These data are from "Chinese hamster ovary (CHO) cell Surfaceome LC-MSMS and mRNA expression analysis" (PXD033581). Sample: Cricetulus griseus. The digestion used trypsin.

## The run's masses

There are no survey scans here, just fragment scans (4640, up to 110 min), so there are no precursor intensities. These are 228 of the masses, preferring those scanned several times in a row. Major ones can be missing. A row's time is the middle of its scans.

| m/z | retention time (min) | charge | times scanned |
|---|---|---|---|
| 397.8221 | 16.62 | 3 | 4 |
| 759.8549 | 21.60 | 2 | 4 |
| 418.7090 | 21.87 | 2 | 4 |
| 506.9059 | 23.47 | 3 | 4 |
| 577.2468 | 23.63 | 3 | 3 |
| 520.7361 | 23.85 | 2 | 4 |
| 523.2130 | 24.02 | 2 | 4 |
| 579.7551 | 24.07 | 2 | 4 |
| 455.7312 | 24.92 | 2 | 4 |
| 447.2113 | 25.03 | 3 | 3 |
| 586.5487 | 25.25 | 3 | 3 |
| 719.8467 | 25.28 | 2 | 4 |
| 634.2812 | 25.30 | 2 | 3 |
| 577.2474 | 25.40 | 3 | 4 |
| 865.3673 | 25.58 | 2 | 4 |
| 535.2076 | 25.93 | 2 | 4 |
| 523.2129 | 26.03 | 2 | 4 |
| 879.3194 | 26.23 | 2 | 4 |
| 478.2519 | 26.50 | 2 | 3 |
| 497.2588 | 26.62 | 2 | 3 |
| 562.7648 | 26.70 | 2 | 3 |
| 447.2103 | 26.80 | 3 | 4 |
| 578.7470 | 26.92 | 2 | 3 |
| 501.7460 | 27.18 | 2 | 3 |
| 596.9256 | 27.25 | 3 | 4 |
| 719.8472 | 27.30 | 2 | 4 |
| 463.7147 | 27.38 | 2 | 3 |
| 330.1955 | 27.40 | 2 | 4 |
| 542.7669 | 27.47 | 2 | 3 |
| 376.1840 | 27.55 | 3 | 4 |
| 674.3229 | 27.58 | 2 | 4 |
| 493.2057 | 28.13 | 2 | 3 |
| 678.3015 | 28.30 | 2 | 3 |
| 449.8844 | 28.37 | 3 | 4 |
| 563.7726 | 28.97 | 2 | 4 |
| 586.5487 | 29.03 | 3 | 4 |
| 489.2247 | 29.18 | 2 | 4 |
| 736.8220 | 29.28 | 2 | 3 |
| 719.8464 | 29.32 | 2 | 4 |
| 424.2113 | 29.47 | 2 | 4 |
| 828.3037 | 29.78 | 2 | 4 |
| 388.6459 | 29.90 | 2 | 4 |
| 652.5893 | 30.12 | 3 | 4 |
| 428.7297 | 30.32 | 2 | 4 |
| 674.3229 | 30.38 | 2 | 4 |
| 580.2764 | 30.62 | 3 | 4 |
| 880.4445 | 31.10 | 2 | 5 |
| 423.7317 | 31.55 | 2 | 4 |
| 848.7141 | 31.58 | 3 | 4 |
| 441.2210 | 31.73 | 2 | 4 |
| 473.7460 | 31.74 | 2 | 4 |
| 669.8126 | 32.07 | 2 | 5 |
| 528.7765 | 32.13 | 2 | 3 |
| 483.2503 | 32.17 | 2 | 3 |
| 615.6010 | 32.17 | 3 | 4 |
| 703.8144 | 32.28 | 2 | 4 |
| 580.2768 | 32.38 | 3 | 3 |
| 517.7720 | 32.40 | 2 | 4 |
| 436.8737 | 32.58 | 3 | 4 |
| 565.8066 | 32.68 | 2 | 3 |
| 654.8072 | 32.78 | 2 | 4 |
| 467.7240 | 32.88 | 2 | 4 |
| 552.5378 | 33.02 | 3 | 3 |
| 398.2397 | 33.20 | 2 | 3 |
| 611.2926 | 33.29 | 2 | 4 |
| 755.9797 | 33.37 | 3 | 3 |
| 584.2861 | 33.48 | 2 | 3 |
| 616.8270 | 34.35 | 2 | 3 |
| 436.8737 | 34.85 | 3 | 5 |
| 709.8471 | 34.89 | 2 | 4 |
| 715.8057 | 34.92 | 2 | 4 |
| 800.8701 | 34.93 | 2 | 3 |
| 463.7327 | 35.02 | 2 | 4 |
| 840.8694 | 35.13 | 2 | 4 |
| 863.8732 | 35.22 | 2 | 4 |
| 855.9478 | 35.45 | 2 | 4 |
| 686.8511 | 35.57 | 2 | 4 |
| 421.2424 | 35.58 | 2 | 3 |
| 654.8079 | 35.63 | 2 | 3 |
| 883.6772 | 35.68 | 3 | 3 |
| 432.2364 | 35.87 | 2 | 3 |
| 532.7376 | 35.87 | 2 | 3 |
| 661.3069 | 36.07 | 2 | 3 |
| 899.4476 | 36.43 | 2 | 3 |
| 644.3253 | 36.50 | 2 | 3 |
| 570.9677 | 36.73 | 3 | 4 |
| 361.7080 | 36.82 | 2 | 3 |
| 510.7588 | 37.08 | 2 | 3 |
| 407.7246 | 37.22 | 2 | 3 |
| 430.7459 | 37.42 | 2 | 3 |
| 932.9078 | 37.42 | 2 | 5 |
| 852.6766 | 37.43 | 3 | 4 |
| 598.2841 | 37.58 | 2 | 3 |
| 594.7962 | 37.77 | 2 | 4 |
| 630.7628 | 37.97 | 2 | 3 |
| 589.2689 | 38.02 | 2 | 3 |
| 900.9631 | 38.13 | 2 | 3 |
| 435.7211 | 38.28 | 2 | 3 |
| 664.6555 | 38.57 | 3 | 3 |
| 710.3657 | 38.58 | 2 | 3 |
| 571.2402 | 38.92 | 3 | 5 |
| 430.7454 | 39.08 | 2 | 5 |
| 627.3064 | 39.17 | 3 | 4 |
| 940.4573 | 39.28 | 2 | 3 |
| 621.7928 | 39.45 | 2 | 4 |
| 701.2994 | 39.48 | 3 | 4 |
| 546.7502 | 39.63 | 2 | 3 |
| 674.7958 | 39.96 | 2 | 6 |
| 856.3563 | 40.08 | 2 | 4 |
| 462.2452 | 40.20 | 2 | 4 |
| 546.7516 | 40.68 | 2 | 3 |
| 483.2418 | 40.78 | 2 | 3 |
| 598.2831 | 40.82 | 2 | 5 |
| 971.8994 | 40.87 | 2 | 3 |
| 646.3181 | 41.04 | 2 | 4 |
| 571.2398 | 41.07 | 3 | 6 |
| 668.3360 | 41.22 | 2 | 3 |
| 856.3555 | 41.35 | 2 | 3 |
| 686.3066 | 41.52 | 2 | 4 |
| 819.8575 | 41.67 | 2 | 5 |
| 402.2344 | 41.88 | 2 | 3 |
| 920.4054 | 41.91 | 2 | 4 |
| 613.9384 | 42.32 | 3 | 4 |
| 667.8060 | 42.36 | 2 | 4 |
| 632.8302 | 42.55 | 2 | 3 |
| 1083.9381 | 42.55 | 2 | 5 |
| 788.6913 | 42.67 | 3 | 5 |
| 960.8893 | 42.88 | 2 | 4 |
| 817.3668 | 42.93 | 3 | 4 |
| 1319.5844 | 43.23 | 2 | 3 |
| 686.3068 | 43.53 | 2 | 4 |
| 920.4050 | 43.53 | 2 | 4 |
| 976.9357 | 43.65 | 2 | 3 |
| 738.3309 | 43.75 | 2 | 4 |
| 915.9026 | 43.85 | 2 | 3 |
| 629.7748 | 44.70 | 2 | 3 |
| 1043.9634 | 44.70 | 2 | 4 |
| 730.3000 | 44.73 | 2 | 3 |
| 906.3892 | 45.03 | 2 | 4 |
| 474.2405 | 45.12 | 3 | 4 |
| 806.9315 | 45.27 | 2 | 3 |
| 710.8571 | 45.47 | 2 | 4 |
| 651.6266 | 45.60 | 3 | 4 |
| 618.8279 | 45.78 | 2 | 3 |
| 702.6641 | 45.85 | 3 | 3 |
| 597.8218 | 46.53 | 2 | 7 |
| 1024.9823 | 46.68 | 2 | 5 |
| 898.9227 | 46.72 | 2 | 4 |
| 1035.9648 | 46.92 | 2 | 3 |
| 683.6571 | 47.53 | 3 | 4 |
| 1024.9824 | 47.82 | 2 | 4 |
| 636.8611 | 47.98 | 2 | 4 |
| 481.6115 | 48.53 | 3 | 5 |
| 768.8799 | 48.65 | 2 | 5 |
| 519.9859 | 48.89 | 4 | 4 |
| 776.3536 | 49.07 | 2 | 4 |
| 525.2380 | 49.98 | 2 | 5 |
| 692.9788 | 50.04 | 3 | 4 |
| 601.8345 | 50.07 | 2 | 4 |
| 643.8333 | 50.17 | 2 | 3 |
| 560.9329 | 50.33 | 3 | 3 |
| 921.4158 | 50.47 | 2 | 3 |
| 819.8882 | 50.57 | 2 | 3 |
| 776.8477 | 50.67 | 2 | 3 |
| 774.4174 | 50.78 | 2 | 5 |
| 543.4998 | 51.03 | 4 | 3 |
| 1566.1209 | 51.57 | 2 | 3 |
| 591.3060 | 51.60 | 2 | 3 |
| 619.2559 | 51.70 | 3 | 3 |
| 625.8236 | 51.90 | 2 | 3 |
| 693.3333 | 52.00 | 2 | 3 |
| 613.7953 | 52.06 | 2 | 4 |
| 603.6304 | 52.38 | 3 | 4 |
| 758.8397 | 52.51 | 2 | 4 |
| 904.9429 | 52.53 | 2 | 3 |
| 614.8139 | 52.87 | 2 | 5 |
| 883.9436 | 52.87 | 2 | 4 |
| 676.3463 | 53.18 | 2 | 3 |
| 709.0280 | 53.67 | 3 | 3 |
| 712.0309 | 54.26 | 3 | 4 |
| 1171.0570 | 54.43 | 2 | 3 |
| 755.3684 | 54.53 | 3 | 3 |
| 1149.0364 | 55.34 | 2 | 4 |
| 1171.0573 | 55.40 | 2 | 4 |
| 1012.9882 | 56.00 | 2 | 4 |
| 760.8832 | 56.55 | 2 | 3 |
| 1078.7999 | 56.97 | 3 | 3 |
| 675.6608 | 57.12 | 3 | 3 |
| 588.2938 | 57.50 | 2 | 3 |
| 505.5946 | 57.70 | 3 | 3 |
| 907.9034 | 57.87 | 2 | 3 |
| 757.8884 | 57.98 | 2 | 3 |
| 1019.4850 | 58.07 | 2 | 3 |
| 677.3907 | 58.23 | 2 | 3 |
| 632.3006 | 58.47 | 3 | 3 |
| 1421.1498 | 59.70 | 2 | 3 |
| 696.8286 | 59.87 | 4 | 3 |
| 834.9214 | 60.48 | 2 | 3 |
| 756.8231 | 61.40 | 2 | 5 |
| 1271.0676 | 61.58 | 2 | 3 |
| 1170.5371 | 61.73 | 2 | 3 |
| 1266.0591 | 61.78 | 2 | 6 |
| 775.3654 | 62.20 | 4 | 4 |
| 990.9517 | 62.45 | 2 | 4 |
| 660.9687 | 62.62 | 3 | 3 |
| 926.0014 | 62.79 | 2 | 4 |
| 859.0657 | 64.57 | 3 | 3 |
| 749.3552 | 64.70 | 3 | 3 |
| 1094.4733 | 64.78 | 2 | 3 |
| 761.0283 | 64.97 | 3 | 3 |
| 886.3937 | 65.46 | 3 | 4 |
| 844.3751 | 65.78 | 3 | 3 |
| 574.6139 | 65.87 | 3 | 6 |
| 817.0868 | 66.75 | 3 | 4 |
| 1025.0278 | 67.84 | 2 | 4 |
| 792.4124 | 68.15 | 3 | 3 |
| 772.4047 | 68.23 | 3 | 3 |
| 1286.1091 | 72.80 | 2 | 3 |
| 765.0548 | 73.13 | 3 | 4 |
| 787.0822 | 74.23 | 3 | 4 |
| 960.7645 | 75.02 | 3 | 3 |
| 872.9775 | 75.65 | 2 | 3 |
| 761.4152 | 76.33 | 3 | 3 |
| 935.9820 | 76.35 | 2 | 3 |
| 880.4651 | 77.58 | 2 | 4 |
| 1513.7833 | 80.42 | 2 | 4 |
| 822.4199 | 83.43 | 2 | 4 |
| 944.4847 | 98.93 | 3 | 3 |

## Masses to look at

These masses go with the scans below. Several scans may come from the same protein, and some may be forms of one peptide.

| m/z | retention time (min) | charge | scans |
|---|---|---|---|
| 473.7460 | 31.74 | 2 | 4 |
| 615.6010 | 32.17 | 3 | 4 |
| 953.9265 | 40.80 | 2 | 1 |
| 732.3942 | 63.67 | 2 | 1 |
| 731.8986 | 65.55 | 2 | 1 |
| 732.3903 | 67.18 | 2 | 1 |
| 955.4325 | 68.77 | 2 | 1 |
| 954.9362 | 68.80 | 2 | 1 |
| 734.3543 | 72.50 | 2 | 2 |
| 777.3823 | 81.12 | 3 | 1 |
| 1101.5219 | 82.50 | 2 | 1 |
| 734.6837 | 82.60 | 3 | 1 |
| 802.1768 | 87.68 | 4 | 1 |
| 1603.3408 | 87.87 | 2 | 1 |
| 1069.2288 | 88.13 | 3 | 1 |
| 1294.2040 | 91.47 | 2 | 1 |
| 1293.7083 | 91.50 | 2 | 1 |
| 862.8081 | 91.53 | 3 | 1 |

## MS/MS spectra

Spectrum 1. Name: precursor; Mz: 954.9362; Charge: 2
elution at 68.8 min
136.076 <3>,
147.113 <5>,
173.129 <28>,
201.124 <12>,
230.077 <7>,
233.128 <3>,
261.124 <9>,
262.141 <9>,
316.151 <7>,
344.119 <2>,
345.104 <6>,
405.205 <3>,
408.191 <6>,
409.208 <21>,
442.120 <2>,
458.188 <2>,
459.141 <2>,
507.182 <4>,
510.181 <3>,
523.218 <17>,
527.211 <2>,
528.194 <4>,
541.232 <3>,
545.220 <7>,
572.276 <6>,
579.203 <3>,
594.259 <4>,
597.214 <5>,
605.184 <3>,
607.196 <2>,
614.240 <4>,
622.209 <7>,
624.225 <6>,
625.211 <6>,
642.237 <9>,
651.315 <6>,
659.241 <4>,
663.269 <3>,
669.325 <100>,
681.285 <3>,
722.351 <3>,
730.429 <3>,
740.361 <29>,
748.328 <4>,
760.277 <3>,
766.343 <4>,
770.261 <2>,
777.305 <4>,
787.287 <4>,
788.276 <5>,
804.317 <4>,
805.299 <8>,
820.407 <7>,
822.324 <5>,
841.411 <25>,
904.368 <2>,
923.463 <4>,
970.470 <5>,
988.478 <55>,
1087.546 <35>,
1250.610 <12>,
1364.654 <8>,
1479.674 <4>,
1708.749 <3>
Assigned peaks:
147.113  y1
262.141  y2
409.208  y3
572.276  y4
669.325  y5
740.361  y6
841.411  y7
988.478  y8
1087.546  y9
1250.610  y10
1364.654  y11
1479.674  y12
1708.749  y14
201.124  b2
316.151  b3
545.220  b5
822.324  b7
970.470  y8-H2O
527.211  b5-H2O
528.194  b5-NH3
642.237  b6-NH3
804.317  b7-H2O
805.299  b7-NH3
904.368  b8-NH3
173.129  a2
230.077  DN internal
233.128  PY-CO internal
261.124  PY internal
344.119  NDN internal
345.104  DND internal
408.191  PYF internal
458.188  LDND internal
507.182  NDNY internal
523.218  PYFN[Deamidated] internal
136.076  imm. Y
Interpretation: SLDNDNYVFTAPYFN[Deamidated]K
Confidence in the match: 0.99
From: Calcium channel, voltage-dependent, alpha2/delta subunit 1 (Cacna2d1, A0A8C2LHS8)

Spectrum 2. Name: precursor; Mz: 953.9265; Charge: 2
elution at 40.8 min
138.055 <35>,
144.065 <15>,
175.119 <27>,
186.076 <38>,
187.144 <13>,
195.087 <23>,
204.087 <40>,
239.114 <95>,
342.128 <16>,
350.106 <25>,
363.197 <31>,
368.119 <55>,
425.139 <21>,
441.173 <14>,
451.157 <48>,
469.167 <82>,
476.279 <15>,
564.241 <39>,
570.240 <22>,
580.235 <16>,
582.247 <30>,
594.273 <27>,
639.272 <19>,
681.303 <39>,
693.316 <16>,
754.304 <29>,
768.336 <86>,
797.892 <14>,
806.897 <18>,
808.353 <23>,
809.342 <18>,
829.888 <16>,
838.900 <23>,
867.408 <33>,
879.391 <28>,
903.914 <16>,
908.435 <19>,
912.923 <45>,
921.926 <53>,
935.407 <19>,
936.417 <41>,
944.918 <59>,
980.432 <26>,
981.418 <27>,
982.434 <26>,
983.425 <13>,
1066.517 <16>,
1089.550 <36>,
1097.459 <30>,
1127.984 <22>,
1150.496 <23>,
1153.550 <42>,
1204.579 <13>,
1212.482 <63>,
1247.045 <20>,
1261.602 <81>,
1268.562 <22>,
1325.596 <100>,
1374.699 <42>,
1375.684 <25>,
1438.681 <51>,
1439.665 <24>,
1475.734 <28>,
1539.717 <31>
Assigned peaks:
175.119  y1
363.197  y3
476.279  y4
1066.517  y10
1153.550  y11
1268.562  y12
1325.596  y13
1438.681  y14
1539.717  y15
838.900  y16++
368.119  b3
469.167  b4
582.247  b5
639.272  b6
754.304  b7
1089.550  y11-CH4SO
1204.579  y12-CH4SO
1261.602  y13-CH4SO
1475.734  y15-CH4SO
806.897  y16-CH4SO++
829.888  y16-H2O++
350.106  b3-H2O
451.157  b4-H2O
564.241  b5-H2O
441.173  a4
921.926  prec-CH4SO++
944.918  prec-H2O++
Interpretation: DN[Deamidated]HTLGDSSAGEM[Oxidation]VLSTR
Confidence in the match: 0.95
From: Platelet-derived growth factor receptor beta (Pdgfrb, A0A8C2N085)

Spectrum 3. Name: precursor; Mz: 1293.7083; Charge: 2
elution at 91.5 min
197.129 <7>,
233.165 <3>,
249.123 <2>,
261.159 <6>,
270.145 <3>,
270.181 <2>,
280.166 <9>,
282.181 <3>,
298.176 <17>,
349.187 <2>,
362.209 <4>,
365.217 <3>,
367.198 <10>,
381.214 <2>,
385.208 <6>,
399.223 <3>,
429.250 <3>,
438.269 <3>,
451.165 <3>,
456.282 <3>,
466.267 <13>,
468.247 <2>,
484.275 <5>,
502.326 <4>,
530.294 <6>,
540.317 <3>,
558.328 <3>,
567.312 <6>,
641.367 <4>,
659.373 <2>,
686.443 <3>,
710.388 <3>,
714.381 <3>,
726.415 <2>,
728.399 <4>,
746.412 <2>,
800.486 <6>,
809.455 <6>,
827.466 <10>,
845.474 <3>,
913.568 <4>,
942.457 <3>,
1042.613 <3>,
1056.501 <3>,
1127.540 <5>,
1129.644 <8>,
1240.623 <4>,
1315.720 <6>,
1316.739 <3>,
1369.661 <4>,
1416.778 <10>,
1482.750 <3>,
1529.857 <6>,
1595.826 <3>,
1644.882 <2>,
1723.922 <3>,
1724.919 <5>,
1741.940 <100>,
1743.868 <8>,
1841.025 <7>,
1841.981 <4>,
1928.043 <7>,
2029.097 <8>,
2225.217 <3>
Assigned peaks:
502.326  y4
686.443  y6
800.486  y7
913.568  y8
1042.613  y9
1129.644  y10
1315.720  y11
1416.778  y12
1529.857  y13
1644.882  y14
1741.940  y15
1841.025  y16
1928.043  y17
2029.097  y18
2225.217  y20
261.159  b2
362.209  b3
558.328  b5
659.373  b6
746.412  b7
845.474  b8
1723.922  y15-H2O
1724.919  y15-NH3
540.317  b5-H2O
641.367  b6-H2O
728.399  b7-H2O
827.466  b8-H2O
233.165  a2
197.129  PV internal
249.123  FT internal
280.166  TPV-H2O internal
298.176  TPV internal
385.208  PVTS internal
399.223  TPVT internal
484.275  PVTSV internal
Interpretation: LFTPVTSVPN[Deamidated]ITWSELNALELLK
Confidence in the match: 0.99
From: Urea transporter 1 (LOC100773795, A0A8C2M5F8)

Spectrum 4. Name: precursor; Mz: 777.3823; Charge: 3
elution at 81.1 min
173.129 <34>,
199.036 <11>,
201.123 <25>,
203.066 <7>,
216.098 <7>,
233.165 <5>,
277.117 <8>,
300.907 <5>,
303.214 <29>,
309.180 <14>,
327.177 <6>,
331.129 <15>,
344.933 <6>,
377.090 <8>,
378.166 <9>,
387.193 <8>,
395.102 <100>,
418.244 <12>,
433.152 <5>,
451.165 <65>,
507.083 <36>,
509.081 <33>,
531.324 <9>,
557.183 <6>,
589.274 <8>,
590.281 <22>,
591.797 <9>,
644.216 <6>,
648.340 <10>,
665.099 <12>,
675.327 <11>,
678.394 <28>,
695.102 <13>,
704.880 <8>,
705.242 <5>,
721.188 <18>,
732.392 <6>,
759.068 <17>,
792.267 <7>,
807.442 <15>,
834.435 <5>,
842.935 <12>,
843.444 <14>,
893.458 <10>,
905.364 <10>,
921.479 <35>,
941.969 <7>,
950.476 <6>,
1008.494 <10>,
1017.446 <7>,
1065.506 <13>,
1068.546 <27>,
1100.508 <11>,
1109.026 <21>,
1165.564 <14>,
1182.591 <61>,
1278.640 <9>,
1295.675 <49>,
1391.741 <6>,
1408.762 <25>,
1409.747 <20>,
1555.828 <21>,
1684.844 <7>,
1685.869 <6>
Assigned peaks:
303.214  y2
418.244  y3
531.324  y4
678.394  y5
807.442  y6
921.479  y7
1068.546  y8
1182.591  y9
591.797  y9++
1295.675  y10
648.340  y10++
1408.762  y11
704.880  y11++
1555.828  y12
842.935  y13++
893.458  y14++
950.476  y15++
1065.506  y17++
1109.026  y18++
201.123  b2
1165.564  y9-NH3
1278.640  y10-NH3
1391.741  y11-NH3
834.435  y13-NH3++
941.969  y15-NH3++
1100.508  y18-NH3++
905.364  b8-NH3
1017.446  b9-H2O
173.129  a2
203.066  SD internal
216.098  NT internal
277.117  EF internal
378.166  TEF internal
Interpretation: LSDN[Deamidated]NTEFLLNFNEFIDRK
Confidence in the match: 0.85
Other contenders: LSDNN[Deamidated]TEFLLNFNEFIDRK [0.10]
Positional isomers that this scan does not fully resolve.
From: Calcium channel, voltage-dependent, alpha2/delta subunit 1 (Cacna2d1, A0A8C2LHS8)

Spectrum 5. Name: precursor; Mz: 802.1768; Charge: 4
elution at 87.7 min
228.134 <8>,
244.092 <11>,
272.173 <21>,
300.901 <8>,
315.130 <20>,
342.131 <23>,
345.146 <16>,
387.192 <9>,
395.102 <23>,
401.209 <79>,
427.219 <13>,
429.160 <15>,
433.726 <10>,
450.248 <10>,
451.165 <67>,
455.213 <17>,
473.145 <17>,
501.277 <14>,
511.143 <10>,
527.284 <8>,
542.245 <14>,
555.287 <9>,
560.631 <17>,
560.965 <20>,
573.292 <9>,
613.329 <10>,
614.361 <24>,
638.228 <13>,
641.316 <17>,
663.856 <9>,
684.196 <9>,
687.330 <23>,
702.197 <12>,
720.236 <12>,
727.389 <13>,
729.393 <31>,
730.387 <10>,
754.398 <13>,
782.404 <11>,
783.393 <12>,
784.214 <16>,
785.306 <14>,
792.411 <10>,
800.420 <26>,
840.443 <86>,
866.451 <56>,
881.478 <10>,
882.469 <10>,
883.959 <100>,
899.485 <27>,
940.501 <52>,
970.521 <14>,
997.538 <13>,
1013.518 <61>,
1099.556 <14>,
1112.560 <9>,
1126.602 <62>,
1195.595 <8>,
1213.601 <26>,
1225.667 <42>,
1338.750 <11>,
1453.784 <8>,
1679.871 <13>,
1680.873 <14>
Assigned peaks:
272.173  y2
501.277  y4
614.361  y5
729.393  y6
866.451  y7
433.726  y7++
1013.518  y8
1126.602  y9
1225.667  y10
613.329  y10++
1338.750  y11
1453.784  y12
727.389  y12++
1679.871  y14
840.443  y14++
560.631  y14+++
883.959  y15++
940.501  y16++
573.292  b6
687.330  b7
800.420  b8
899.485  b9
970.521  b10
1099.556  b11
1213.601  b12
555.287  b6-H2O
782.404  b8-H2O
783.393  b8-NH3
881.478  b9-H2O
882.469  b9-NH3
1195.595  b12-H2O
228.134  NL internal
244.092  EN internal
315.130  AEN internal
342.131  PED internal
427.219  LSPE internal
429.160  SPED internal
455.213  PEDI internal
560.965  y14+++ isotope
1680.873  y14 isotope
Interpretation: LTGSDVNLVAENLLSPEDIVLFHN[Deamidated]ITQPR
Confidence in the match: 0.99
From: Low-density lipoprotein receptor (LDLR, P35950)

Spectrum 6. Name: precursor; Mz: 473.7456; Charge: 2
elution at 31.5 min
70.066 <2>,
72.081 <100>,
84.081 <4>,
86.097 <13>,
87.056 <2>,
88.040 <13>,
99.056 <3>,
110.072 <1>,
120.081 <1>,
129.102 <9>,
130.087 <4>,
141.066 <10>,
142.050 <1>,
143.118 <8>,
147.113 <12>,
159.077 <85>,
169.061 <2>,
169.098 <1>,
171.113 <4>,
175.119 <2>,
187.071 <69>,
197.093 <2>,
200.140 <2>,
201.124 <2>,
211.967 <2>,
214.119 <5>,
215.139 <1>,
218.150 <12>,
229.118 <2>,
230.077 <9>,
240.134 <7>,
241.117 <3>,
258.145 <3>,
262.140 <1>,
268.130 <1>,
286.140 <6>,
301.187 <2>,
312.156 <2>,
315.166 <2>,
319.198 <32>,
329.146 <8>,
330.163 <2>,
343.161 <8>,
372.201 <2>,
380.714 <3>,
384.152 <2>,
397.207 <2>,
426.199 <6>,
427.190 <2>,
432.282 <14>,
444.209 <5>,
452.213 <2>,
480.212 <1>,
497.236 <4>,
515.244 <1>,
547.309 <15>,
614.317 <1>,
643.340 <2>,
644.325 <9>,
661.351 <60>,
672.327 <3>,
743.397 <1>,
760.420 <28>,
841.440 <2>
Assigned peaks:
147.113  y1
218.150  y2
319.198  y3
432.282  y4
547.309  y5
661.351  y6
760.420  y7
380.714  y7++
187.071  b2
286.140  b3
129.102  y1-H2O
130.087  y1-NH3
200.140  y2-H2O
201.124  y2-NH3
301.187  y3-H2O
643.340  y6-H2O
644.325  y6-NH3
743.397  y7-NH3
372.201  y7-NH3++
169.061  b2-H2O
268.130  b3-H2O
88.040  a1
159.077  a2
258.145  a3
143.118  AV-CO internal
171.113  AV internal
214.119  VN internal
215.139  IT internal
229.118  N[Deamidated]I internal
230.077  NN[Deamidated] internal
312.156  N[Deamidated]IT-H2O internal
329.146  VNN[Deamidated] internal
330.163  N[Deamidated]IT internal
343.161  NN[Deamidated]I internal
444.209  NN[Deamidated]IT internal
72.081  imm. V
84.081  imm. K-NH3
86.097  imm. L/I
87.056  imm. N
Interpretation: DAVNN[Deamidated]ITAK
Confidence in the match: 0.99
From: Calcium channel, voltage-dependent, alpha2/delta subunit 1 (Cacna2d1, A0A8C2LHS8)

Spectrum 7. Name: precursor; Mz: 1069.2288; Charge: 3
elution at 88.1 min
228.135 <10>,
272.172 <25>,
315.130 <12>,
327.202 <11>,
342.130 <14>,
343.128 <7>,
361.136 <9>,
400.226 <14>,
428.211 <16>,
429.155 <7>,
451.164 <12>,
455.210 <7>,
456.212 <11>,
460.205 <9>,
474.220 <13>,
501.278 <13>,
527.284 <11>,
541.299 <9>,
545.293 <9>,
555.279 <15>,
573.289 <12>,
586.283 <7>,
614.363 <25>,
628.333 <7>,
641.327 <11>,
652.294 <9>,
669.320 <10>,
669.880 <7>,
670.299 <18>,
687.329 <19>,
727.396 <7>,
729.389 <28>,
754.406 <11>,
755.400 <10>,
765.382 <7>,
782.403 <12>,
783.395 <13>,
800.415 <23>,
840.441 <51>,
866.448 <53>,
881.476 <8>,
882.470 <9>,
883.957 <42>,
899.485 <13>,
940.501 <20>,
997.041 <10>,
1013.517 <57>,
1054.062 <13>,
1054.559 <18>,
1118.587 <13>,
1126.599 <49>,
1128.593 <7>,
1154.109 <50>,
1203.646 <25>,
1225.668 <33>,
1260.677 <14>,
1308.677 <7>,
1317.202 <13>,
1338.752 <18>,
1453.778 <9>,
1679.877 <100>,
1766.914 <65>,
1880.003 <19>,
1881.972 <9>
Same neutral mass as scan 5, in a different charge state and at about the same time. The peaks in common include that scan's y10, y11, y12, y12++, y14, y14++, y15++ and y16++.
Assigned peaks:
272.172  y2
400.226  y3
501.278  y4
614.363  y5
729.389  y6
866.448  y7
1013.517  y8
1126.599  y9
1225.668  y10
1338.752  y11
669.880  y11++
1453.778  y12
727.396  y12++
1679.877  y14
840.441  y14++
1766.914  y15
883.957  y15++
1880.003  y16
940.501  y16++
997.041  y17++
1054.062  y18++
1118.587  y19++
1154.109  y20++
1203.646  y21++
1317.202  y23++
474.220  b5
573.289  b6
687.329  b7
800.415  b8
899.485  b9
456.212  b5-H2O
555.279  b6-H2O
669.320  b7-H2O
670.299  b7-NH3
782.403  b8-H2O
783.395  b8-NH3
881.476  b9-H2O
1308.677  b13-H2O
545.293  a6
228.135  NL internal
315.130  AEN internal
327.202  VNL internal
342.130  PED internal
361.136  TGSD internal
428.211  AENL internal
1054.559  y18++ isotope
Interpretation: LTGSDVNLVAENLLSPEDIVLFHN[Deamidated]ITQPR
Confidence in the match: 0.99
From: Low-density lipoprotein receptor (LDLR, P35950)

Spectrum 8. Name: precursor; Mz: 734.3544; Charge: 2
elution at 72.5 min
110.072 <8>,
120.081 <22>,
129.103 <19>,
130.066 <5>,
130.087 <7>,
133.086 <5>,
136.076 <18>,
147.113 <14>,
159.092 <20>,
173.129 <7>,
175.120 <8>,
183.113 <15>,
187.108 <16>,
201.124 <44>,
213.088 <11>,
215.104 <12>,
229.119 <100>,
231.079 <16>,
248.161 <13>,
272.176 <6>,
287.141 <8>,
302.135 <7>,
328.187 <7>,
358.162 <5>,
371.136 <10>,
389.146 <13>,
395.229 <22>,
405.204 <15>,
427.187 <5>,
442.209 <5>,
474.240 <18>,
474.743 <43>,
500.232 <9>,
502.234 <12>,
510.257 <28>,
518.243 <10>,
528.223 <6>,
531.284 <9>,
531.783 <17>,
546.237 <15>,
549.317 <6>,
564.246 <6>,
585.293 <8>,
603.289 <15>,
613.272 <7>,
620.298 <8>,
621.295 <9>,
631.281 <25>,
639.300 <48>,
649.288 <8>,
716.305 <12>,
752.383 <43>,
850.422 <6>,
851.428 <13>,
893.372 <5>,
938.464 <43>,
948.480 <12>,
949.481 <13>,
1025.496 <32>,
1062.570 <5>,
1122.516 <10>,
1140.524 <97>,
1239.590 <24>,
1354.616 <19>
Assigned peaks:
147.113  y1
248.161  y2
395.229  y3
510.257  y4
639.300  y5
752.383  y6
938.464  y7
1025.496  y8
1140.524  y9
1239.590  y10
620.298  y10++
1354.616  y11
229.119  b2
328.187  b3
129.103  y1-H2O
130.087  y1-NH3
621.295  y5-H2O
1122.516  y9-H2O
201.124  a2
187.108  DV-CO internal
215.104  DV internal
302.135  VN[Deamidated]S internal
358.162  IEN[Deamidated] internal
371.136  N[Deamidated]SW-H2O internal
389.146  N[Deamidated]SW internal
502.234  N[Deamidated]SWI internal
120.081  imm. F
159.092  imm. W
Interpretation: IDVN[Deamidated]SWIEN[Deamidated]FTK
Confidence in the match: 0.99
From: Calcium channel, voltage-dependent, alpha2/delta subunit 1 (Cacna2d1, A0A8C2LHS8)

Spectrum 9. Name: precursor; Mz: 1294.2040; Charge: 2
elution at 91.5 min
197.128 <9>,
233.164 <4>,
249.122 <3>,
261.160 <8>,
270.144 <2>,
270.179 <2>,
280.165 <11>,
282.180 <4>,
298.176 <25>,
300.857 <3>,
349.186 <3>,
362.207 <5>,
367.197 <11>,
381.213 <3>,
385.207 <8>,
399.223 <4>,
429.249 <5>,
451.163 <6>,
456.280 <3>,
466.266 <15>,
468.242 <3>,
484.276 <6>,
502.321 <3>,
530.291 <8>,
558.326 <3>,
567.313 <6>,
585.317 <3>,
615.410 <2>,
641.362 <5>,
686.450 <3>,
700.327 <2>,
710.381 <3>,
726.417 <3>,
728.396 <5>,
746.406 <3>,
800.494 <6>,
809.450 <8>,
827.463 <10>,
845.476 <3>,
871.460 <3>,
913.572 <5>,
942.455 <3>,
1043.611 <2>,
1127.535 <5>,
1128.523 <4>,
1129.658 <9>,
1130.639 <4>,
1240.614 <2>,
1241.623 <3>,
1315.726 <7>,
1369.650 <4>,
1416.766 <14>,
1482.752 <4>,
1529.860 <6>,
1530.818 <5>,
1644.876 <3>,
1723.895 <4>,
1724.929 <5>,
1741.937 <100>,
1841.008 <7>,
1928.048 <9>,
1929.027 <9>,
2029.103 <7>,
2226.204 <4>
Assigned peaks:
502.321  y4
615.410  y5
686.450  y6
800.494  y7
913.572  y8
1129.658  y10
1315.726  y11
1416.766  y12
1529.860  y13
1644.876  y14
1741.937  y15
871.460  y15++
1841.008  y16
1928.048  y17
2029.103  y18
261.160  b2
362.207  b3
558.326  b5
746.406  b7
845.476  b8
1723.895  y15-H2O
1724.929  y15-NH3
641.362  b6-H2O
728.396  b7-H2O
827.463  b8-H2O
233.164  a2
197.128  PV internal
249.122  FT internal
280.165  TPV-H2O internal
298.176  TPV internal
385.207  PVTS internal
399.223  TPVT internal
484.276  PVTSV internal
700.327  PN[Deamidated]ITWS internal
Interpretation: LFTPVTSVPN[Deamidated]ITWSELNALELLK as its M+1 isotope
Confidence in the match: 0.90
From: Urea transporter 1 (LOC100773795, A0A8C2M5F8)

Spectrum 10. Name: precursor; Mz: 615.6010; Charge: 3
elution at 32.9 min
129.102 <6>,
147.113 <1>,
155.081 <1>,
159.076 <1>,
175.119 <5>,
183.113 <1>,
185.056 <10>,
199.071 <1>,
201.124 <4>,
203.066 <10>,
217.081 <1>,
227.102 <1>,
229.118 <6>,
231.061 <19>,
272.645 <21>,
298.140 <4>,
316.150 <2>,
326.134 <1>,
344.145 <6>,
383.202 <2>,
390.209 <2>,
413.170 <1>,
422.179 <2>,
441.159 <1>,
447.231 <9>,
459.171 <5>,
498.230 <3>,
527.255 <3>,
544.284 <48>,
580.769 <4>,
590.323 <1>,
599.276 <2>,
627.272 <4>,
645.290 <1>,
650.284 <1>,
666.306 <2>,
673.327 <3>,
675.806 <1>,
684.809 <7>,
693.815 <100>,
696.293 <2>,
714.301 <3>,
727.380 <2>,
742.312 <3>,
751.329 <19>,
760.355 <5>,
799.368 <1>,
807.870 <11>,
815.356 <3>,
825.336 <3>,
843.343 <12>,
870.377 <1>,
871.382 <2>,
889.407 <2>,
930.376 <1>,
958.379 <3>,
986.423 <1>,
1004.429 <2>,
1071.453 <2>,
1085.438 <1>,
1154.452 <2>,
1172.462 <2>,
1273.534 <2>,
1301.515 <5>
Assigned peaks:
175.119  y1
390.209  y3
447.231  y4
544.284  y5
272.645  y5++
673.327  y6
760.355  y7
889.407  y8
1004.429  y9
580.769  y10++
645.290  y11++
693.815  y12++
751.329  y13++
807.870  y14++
231.061  b2
344.145  b3
459.171  b4
1085.438  b9
1172.462  b10
1301.515  b11
527.255  y5-NH3
871.382  y8-H2O
986.423  y9-H2O
684.809  y12-H2O++
326.134  b3-H2O
441.159  b4-H2O
1154.452  b10-H2O
203.066  a2
316.150  a3
155.081  PG internal
199.071  ES-H2O internal
201.124  DL-CO internal
217.081  ES internal
227.102  PE internal
229.118  DL internal
383.202  PER internal
498.230  DPER internal
627.272  PERN[Deamidated]E internal
714.301  PERN[Deamidated]ES internal
Interpretation: DDLDPERN[Deamidated]ESEPGSQR
Confidence in the match: 0.99
From: Calcium channel, voltage-dependent, alpha2/delta subunit 1 (Cacna2d1, A0A8C2LHS8)

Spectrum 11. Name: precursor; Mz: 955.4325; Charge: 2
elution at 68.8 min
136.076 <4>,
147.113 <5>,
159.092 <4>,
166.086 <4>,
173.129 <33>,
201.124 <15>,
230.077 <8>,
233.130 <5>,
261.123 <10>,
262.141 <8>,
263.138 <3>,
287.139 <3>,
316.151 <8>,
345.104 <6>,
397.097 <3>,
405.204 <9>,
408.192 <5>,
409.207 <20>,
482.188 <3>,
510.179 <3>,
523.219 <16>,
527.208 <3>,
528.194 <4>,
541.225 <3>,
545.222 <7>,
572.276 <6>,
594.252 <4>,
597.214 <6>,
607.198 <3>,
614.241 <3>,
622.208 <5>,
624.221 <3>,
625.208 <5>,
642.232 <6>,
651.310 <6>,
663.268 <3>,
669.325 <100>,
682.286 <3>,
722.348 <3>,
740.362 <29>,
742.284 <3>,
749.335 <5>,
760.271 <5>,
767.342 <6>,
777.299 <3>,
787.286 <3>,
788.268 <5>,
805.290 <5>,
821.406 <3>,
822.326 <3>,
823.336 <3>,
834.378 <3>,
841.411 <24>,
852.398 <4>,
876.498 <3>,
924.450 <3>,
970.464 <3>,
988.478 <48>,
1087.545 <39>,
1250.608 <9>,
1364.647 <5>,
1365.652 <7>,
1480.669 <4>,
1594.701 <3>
Assigned peaks:
147.113  y1
262.141  y2
409.207  y3
572.276  y4
669.325  y5
740.362  y6
841.411  y7
988.478  y8
1087.545  y9
1250.608  y10
1364.647  y11
201.124  b2
316.151  b3
545.222  b5
822.326  b7
970.464  y8-H2O
527.208  b5-H2O
528.194  b5-NH3
642.232  b6-NH3
173.129  a2
230.077  DN internal
233.130  PY-CO internal
261.123  PY internal
263.138  YV internal
345.104  DND internal
408.192  PYF internal
523.219  PYFN[Deamidated] internal
136.076  imm. Y
823.336  b7 isotope
1365.652  y11 isotope
Interpretation: SLDNDNYVFTAPYFN[Deamidated]K as its M+1 isotope
Confidence in the match: 0.55
Other contenders: SLDNDN[Deamidated]YVFTAPYFN[Deamidated]K [0.35]
Deamidation and a 13C precursor both add about 1 Da.
From: Calcium channel, voltage-dependent, alpha2/delta subunit 1 (Cacna2d1, A0A8C2LHS8)

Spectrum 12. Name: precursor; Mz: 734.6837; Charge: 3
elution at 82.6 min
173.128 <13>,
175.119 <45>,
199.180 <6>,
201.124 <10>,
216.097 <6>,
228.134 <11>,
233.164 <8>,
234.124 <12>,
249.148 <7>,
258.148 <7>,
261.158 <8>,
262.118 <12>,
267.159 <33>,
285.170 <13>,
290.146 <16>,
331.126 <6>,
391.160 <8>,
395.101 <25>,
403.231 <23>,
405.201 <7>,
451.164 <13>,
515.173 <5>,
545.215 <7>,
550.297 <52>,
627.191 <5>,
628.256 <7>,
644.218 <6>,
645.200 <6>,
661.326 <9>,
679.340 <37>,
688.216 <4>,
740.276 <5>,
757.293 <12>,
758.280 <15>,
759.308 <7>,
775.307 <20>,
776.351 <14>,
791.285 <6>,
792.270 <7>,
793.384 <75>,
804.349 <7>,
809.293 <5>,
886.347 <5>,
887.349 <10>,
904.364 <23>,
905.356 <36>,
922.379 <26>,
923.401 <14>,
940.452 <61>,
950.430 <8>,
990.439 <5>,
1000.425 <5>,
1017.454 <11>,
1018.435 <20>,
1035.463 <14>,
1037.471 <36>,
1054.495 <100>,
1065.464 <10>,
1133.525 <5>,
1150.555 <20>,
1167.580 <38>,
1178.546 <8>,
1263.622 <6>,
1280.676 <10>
Relative to scan 4, this peptide measures about 128.10 Da lighter. The peaks in common include that scan's b2. Shifted by that mass: that scan's y2 to 175.119 (y1 here), y3 to 290.146 (y2 here), y4 to 403.231 (y3 here), y5 to 550.297 (y4 here), y6 to 679.340 (y5 here).
Assigned peaks:
175.119  y1
290.146  y2
403.231  y3
550.297  y4
679.340  y5
793.384  y6
940.452  y7
1054.495  y8
1167.580  y9
201.124  b2
545.215  b5
775.307  b7
922.379  b8
1035.463  b9
661.326  y5-H2O
776.351  y6-NH3
1037.471  y8-NH3
1150.555  y9-NH3
628.256  b6-H2O
757.293  b7-H2O
758.280  b7-NH3
904.364  b8-H2O
905.356  b8-NH3
1017.454  b9-H2O
1018.435  b9-NH3
173.128  a2
228.134  LN internal
233.164  FL-CO internal
234.124  NF-CO internal
261.158  FL internal
262.118  NF internal
331.126  NN[Deamidated]T internal
391.160  FNE internal
Interpretation: LSDNN[Deamidated]TEFLLNFNEFIDR
Confidence in the match: 0.55
Other contenders: LSDN[Deamidated]NTEFLLNFNEFIDR [0.45]
Positional isomers that this scan does not fully resolve.
From: Calcium channel, voltage-dependent, alpha2/delta subunit 1 (Cacna2d1, A0A8C2LHS8)

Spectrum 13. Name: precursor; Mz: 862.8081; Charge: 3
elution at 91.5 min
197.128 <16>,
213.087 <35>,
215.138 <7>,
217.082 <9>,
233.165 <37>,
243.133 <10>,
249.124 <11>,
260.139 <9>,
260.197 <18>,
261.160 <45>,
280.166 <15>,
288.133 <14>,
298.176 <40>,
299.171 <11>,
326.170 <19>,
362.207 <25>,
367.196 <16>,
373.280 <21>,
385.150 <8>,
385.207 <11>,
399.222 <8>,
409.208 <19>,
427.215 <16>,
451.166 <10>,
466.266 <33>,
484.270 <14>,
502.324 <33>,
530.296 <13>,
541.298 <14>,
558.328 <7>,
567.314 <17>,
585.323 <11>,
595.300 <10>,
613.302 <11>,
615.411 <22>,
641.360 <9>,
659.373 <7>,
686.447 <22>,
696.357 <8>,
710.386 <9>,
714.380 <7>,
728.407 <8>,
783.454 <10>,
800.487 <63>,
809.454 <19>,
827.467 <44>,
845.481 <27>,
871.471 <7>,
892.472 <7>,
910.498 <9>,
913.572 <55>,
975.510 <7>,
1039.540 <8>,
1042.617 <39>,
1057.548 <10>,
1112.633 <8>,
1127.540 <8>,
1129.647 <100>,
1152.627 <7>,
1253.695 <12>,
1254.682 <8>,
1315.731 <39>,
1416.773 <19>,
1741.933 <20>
The same neutral mass as scan 3, at another charge and at about the same time. Recurring here: scan 3's y6, y7, y8, y9, y10, y11, y12 and y15.
Assigned peaks:
260.197  y2
373.280  y3
502.324  y4
615.411  y5
686.447  y6
800.487  y7
913.572  y8
1042.617  y9
1129.647  y10
1315.731  y11
1416.773  y12
1741.933  y15
871.471  y15++
261.160  b2
362.207  b3
558.328  b5
659.373  b6
845.481  b8
1057.548  b10
783.454  y7-NH3
1112.633  y10-NH3
641.360  b6-H2O
728.407  b7-H2O
827.467  b8-H2O
1039.540  b10-H2O
1152.627  b11-H2O
233.165  a2
197.128  PV internal
213.087  PN[Deamidated] internal
215.138  IT internal
217.082  SE internal
243.133  EL internal
249.124  FT internal
260.139  TW-CO internal
280.166  TPV-H2O internal
288.133  TW internal
298.176  TPV internal
299.171  LNA internal
326.170  PN[Deamidated]I internal
385.207  PVTS internal
399.222  TPVT internal
613.302  PN[Deamidated]ITW internal
Interpretation: LFTPVTSVPN[Deamidated]ITWSELNALELLK
Confidence in the match: 0.98
From: Urea transporter 1 (LOC100773795, A0A8C2M5F8)

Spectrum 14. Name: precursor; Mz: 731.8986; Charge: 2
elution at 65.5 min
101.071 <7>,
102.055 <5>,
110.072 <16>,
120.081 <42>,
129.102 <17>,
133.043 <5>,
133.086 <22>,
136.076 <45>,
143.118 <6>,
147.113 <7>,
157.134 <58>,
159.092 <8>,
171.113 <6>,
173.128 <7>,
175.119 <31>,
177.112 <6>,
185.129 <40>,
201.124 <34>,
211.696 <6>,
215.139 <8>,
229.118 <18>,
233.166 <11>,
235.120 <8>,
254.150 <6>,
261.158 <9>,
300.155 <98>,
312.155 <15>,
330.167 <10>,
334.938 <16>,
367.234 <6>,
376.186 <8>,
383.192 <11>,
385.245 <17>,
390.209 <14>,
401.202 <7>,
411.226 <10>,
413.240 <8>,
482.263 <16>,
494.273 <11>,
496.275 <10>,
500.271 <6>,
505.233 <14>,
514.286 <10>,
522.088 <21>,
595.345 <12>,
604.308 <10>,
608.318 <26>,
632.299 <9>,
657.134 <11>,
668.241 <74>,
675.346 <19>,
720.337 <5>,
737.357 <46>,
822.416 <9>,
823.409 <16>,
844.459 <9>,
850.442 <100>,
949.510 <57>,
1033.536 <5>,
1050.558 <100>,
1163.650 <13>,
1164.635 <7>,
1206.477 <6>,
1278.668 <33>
Assigned peaks:
175.119  y1
494.273  y4
608.318  y5
737.357  y6
850.442  y7
949.510  y8
1050.558  y9
1163.650  y10
1278.668  y11
185.129  b2
300.155  b3
413.240  b4
514.286  b5
720.337  y6-NH3
1033.536  y9-NH3
496.275  b5-H2O
595.345  b6-H2O
157.134  a2
385.245  a4
173.128  TV-CO internal
201.124  TV internal
215.139  IT internal
229.118  IN[Deamidated] internal
312.155  N[Deamidated]IT-H2O internal
330.167  N[Deamidated]IT internal
102.055  imm. E
136.076  imm. Y
Interpretation: AIN[Deamidated]ITVIENGYVR
Confidence in the match: 0.99
From: Platelet-derived growth factor receptor beta (Pdgfrb, A0A8C2N085)

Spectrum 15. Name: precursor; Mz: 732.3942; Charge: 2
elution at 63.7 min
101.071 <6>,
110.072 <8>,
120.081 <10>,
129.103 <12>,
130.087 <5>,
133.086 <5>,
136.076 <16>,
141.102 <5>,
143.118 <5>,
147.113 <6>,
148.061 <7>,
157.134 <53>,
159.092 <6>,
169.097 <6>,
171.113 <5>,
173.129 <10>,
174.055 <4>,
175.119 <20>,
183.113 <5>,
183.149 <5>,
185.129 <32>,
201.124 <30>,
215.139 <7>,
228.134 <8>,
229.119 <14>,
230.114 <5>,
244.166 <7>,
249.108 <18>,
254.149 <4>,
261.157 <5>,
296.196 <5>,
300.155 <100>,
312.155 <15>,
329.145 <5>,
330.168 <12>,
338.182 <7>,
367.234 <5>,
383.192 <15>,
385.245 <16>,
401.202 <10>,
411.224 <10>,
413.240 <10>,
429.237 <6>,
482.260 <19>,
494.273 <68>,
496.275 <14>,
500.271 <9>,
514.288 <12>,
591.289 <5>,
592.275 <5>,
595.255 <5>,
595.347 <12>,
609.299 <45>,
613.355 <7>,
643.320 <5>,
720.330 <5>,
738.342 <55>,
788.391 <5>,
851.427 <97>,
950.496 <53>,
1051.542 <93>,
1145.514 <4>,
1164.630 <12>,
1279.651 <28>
Compared with scan 14, the neutral mass is about 0.99 Da heavier. The peaks in common include scan 14's b2, b3, b4, b5, y1 and y4. Shifted by that mass: that scan's y5 to 609.299, y6 to 738.342, y7 to 851.427, y8 to 950.496, y9 to 1051.542.
Assigned peaks:
175.119  y1
494.273  y4
609.299  y5
738.342  y6
851.427  y7
950.496  y8
1051.542  y9
1164.630  y10
1279.651  y11
185.129  b2
300.155  b3
413.240  b4
514.288  b5
613.355  b6
592.275  y5-NH3
720.330  y6-H2O
496.275  b5-H2O
595.347  b6-H2O
157.134  a2
385.245  a4
173.129  TV-CO internal
183.113  TV-H2O internal
201.124  TV internal
215.139  IT internal
229.119  IN[Deamidated] internal
312.155  N[Deamidated]IT-H2O internal
330.168  N[Deamidated]IT internal
429.237  N[Deamidated]ITV internal
136.076  imm. Y
Interpretation: AIN[Deamidated]ITVIEN[Deamidated]GYVR
Confidence in the match: 0.99
From: Platelet-derived growth factor receptor beta (Pdgfrb, A0A8C2N085)

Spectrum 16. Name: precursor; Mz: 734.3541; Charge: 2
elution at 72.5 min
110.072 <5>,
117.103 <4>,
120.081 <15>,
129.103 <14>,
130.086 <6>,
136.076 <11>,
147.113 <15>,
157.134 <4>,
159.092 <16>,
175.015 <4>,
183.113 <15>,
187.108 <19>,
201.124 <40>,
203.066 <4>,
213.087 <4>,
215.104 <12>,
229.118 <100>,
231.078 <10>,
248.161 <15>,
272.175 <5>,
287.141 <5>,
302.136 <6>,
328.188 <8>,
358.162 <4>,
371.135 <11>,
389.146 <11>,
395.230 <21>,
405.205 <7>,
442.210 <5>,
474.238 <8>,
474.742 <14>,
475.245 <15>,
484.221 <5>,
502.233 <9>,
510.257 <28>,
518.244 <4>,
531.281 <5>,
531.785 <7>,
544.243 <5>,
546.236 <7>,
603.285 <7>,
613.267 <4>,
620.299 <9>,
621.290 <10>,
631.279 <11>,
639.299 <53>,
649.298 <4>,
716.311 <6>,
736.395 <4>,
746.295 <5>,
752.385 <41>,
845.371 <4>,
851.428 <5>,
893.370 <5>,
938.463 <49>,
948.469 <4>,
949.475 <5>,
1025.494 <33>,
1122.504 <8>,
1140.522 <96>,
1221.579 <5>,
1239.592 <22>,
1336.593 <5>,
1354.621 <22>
Same precursor as scan 8 and at about the same time. The peaks in common include scan 8's y5, y6, y7, y8, y9, y10, y10++ and y11.
Assigned peaks:
147.113  y1
248.161  y2
395.230  y3
510.257  y4
639.299  y5
752.385  y6
938.463  y7
1025.494  y8
1140.522  y9
1239.592  y10
620.299  y10++
1354.621  y11
229.118  b2
328.188  b3
129.103  y1-H2O
130.086  y1-NH3
621.290  y5-H2O
1122.504  y9-H2O
1221.579  y10-H2O
201.124  a2
187.108  DV-CO internal
203.066  N[Deamidated]S internal
215.104  DV internal
302.136  VN[Deamidated]S internal
358.162  IEN[Deamidated] internal
371.135  N[Deamidated]SW-H2O internal
389.146  N[Deamidated]SW internal
502.233  N[Deamidated]SWI internal
544.243  WIEN[Deamidated] internal
120.081  imm. F
159.092  imm. W
Interpretation: IDVN[Deamidated]SWIEN[Deamidated]FTK
Confidence in the match: 0.99
From: Calcium channel, voltage-dependent, alpha2/delta subunit 1 (Cacna2d1, A0A8C2LHS8)

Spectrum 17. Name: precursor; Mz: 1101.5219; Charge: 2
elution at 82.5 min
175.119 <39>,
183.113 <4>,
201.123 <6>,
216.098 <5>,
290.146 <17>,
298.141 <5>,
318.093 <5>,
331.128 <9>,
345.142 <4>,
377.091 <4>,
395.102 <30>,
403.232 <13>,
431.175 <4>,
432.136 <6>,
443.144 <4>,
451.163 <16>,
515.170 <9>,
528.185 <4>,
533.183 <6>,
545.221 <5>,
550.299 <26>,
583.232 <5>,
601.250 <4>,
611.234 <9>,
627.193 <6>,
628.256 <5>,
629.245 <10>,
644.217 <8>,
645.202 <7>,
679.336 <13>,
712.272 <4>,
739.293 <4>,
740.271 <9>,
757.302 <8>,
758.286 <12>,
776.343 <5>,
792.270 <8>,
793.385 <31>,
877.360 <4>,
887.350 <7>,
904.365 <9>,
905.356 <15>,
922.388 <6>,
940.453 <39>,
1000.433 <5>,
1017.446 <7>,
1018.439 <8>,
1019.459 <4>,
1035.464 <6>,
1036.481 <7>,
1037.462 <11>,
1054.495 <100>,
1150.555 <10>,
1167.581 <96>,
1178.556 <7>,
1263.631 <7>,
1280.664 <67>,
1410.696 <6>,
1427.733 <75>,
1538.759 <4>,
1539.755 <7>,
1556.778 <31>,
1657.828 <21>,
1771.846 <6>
Against scan 4, the neutral mass is about 128.10 Da lighter. The peaks in common include scan 4's b2. Moved by the same mass: that scan's y2 to 175.119 (y1 here), y3 to 290.146 (y2 here), y4 to 403.232 (y3 here), y5 to 550.299 (y4 here), y6 to 679.336 (y5 here).
Assigned peaks:
175.119  y1
290.146  y2
403.232  y3
550.299  y4
679.336  y5
793.385  y6
940.453  y7
1054.495  y8
1167.581  y9
1280.664  y10
1427.733  y11
1556.778  y12
1657.828  y13
201.123  b2
431.175  b4
545.221  b5
922.388  b8
1035.464  b9
1036.481  y8-H2O
1037.462  y8-NH3
1150.555  y9-NH3
1263.631  y10-NH3
1410.696  y11-NH3
1538.759  y12-H2O
1539.755  y12-NH3
183.113  b2-H2O
298.141  b3-H2O
628.256  b6-H2O
629.245  b6-NH3
757.302  b7-H2O
758.286  b7-NH3
904.365  b8-H2O
905.356  b8-NH3
1017.446  b9-H2O
1018.439  b9-NH3
216.098  NT internal
318.093  SDN[Deamidated] internal
345.142  NTE internal
432.136  SDN[Deamidated]N internal
Interpretation: LSDN[Deamidated]NTEFLLNFNEFIDR
Confidence in the match: 0.98
From: Calcium channel, voltage-dependent, alpha2/delta subunit 1 (Cacna2d1, A0A8C2LHS8)

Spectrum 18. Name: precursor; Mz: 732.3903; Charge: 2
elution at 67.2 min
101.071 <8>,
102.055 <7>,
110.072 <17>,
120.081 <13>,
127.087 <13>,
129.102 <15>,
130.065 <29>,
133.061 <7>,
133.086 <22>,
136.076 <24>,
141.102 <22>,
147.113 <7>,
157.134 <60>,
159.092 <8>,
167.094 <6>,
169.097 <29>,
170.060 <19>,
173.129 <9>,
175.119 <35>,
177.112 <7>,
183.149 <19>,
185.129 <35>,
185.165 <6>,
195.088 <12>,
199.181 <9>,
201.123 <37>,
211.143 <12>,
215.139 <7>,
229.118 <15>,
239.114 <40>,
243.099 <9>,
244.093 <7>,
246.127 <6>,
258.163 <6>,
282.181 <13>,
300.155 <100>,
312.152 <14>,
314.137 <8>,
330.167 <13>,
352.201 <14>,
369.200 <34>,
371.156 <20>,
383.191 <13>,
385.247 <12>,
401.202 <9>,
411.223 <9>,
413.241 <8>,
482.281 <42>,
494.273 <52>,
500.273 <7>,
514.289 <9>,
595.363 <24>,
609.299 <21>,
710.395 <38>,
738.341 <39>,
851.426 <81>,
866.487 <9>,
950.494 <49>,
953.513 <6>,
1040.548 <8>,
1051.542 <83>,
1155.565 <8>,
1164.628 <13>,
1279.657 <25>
The same precursor as scan 15, but 4 min later. Recurring here: that scan's y4, y5, y6, y7, y8, y9, y10 and y11.
Assigned peaks:
175.119  y1
494.273  y4
609.299  y5
738.341  y6
851.426  y7
950.494  y8
1051.542  y9
1164.628  y10
1279.657  y11
185.129  b2
300.155  b3
413.241  b4
514.289  b5
157.134  a2
385.247  a4
173.129  TV-CO internal
201.123  TV internal
215.139  IT internal
229.118  IN[Deamidated] internal
330.167  N[Deamidated]IT internal
102.055  imm. E
136.076  imm. Y
Interpretation: AIN[Deamidated]ITVIEN[Deamidated]GYVR
Confidence in the match: 0.99
From: Platelet-derived growth factor receptor beta (Pdgfrb, A0A8C2N085)

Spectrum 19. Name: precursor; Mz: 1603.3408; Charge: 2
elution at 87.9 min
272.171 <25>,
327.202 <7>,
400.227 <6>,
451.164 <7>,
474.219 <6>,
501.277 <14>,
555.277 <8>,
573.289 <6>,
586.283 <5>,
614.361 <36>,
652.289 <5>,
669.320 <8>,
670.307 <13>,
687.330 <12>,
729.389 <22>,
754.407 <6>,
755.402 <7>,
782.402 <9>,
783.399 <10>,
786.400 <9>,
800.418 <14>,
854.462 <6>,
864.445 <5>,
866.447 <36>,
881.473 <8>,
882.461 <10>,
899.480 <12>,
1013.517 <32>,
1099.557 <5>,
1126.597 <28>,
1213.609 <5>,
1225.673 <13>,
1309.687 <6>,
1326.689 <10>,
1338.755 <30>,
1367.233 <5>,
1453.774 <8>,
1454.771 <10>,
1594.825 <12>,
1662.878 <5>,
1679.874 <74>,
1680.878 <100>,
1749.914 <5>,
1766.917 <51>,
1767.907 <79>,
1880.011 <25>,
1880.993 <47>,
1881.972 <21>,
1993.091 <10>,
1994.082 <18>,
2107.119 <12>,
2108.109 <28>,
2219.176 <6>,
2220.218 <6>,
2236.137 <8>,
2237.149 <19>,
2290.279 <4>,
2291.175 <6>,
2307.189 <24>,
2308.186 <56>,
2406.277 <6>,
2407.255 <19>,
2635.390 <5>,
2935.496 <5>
Same neutral mass as scan 7, at another charge and at about the same time. Recurring here: scan 7's y8, y9, y10, y11, y12, y14, y15 and y16.
Assigned peaks:
272.171  y2
400.227  y3
501.277  y4
614.361  y5
729.389  y6
866.447  y7
1013.517  y8
1126.597  y9
1225.673  y10
1338.755  y11
1453.774  y12
1679.874  y14
1766.917  y15
1880.011  y16
1993.091  y17
2107.119  y18
2236.137  y19
2307.189  y20
2406.277  y21
474.219  b5
573.289  b6
687.330  b7
800.418  b8
899.480  b9
1099.557  b11
1213.609  b12
1326.689  b13
555.277  b6-H2O
669.320  b7-H2O
670.307  b7-NH3
782.402  b8-H2O
783.399  b8-NH3
881.473  b9-H2O
882.461  b9-NH3
1594.825  prec-NH3++
327.202  VNL internal
1454.771  y12 isotope
1680.878  y14 isotope
1767.907  y15 isotope
1994.082  y17 isotope
2108.109  y18 isotope
2237.149  y19 isotope
2308.186  y20 isotope
Interpretation: LTGSDVNLVAENLLSPEDIVLFHN[Deamidated]ITQPR
Confidence in the match: 0.99
From: Low-density lipoprotein receptor (LDLR, P35950)

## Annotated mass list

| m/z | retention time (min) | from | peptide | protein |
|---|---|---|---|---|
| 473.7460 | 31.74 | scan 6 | DAVNN[Deamidated]ITAK | Cacna2d1 |
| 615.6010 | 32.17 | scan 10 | DDLDPERN[Deamidated]ESEPGSQR | Cacna2d1 |
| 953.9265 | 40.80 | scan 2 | DN[Deamidated]HTLGDSSAGEM[Oxidation]VLSTR | Pdgfrb |
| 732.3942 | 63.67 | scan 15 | AIN[Deamidated]ITVIEN[Deamidated]GYVR | Pdgfrb |
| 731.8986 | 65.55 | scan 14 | AIN[Deamidated]ITVIENGYVR | Pdgfrb |
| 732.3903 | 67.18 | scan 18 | AIN[Deamidated]ITVIEN[Deamidated]GYVR | Pdgfrb |
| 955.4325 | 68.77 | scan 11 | SLDNDNYVFTAPYFN[Deamidated]K as its M+1 isotope (uncertain) | Cacna2d1 |
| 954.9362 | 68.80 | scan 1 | SLDNDNYVFTAPYFN[Deamidated]K | Cacna2d1 |
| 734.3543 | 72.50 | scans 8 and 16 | IDVN[Deamidated]SWIEN[Deamidated]FTK | Cacna2d1 |
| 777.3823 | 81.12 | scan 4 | LSDN[Deamidated]NTEFLLNFNEFIDRK (site uncertain) | Cacna2d1 |
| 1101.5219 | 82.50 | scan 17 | LSDN[Deamidated]NTEFLLNFNEFIDR | Cacna2d1 |
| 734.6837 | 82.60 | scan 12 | LSDNN[Deamidated]TEFLLNFNEFIDR (site uncertain) | Cacna2d1 |
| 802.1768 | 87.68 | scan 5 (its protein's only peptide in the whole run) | LTGSDVNLVAENLLSPEDIVLFHN[Deamidated]ITQPR | LDLR (rests on one peptide) |
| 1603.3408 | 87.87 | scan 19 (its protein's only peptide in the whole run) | LTGSDVNLVAENLLSPEDIVLFHN[Deamidated]ITQPR | LDLR (rests on one peptide) |
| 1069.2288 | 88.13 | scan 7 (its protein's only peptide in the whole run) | LTGSDVNLVAENLLSPEDIVLFHN[Deamidated]ITQPR | LDLR (rests on one peptide) |
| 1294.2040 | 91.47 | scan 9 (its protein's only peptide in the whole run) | LFTPVTSVPN[Deamidated]ITWSELNALELLK as its M+1 isotope | Urea transporter 1 (A0A8C2M5F8) (rests on one peptide) |
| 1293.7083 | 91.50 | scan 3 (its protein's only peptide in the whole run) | LFTPVTSVPN[Deamidated]ITWSELNALELLK | Urea transporter 1 (A0A8C2M5F8) (rests on one peptide) |
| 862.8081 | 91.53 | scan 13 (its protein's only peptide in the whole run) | LFTPVTSVPN[Deamidated]ITWSELNALELLK | Urea transporter 1 (A0A8C2M5F8) (rests on one peptide) |

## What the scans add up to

- Scans 1, 4, 6, 8, 10, 11, 12, 16 and 17: 6 peptides of Calcium channel, voltage-dependent, alpha2/delta subunit 1 (Cacna2d1, A0A8C2LHS8). These scans cover residues 129-144, 320-328, 672-690, 767-782 and 816-827 of its 1103 residues.
- Scans 2, 14, 15 and 18: 2 peptides of Platelet-derived growth factor receptor beta (Pdgfrb, A0A8C2N085). These scans cover residues 304-316 and 352-369 of its 1101 residues.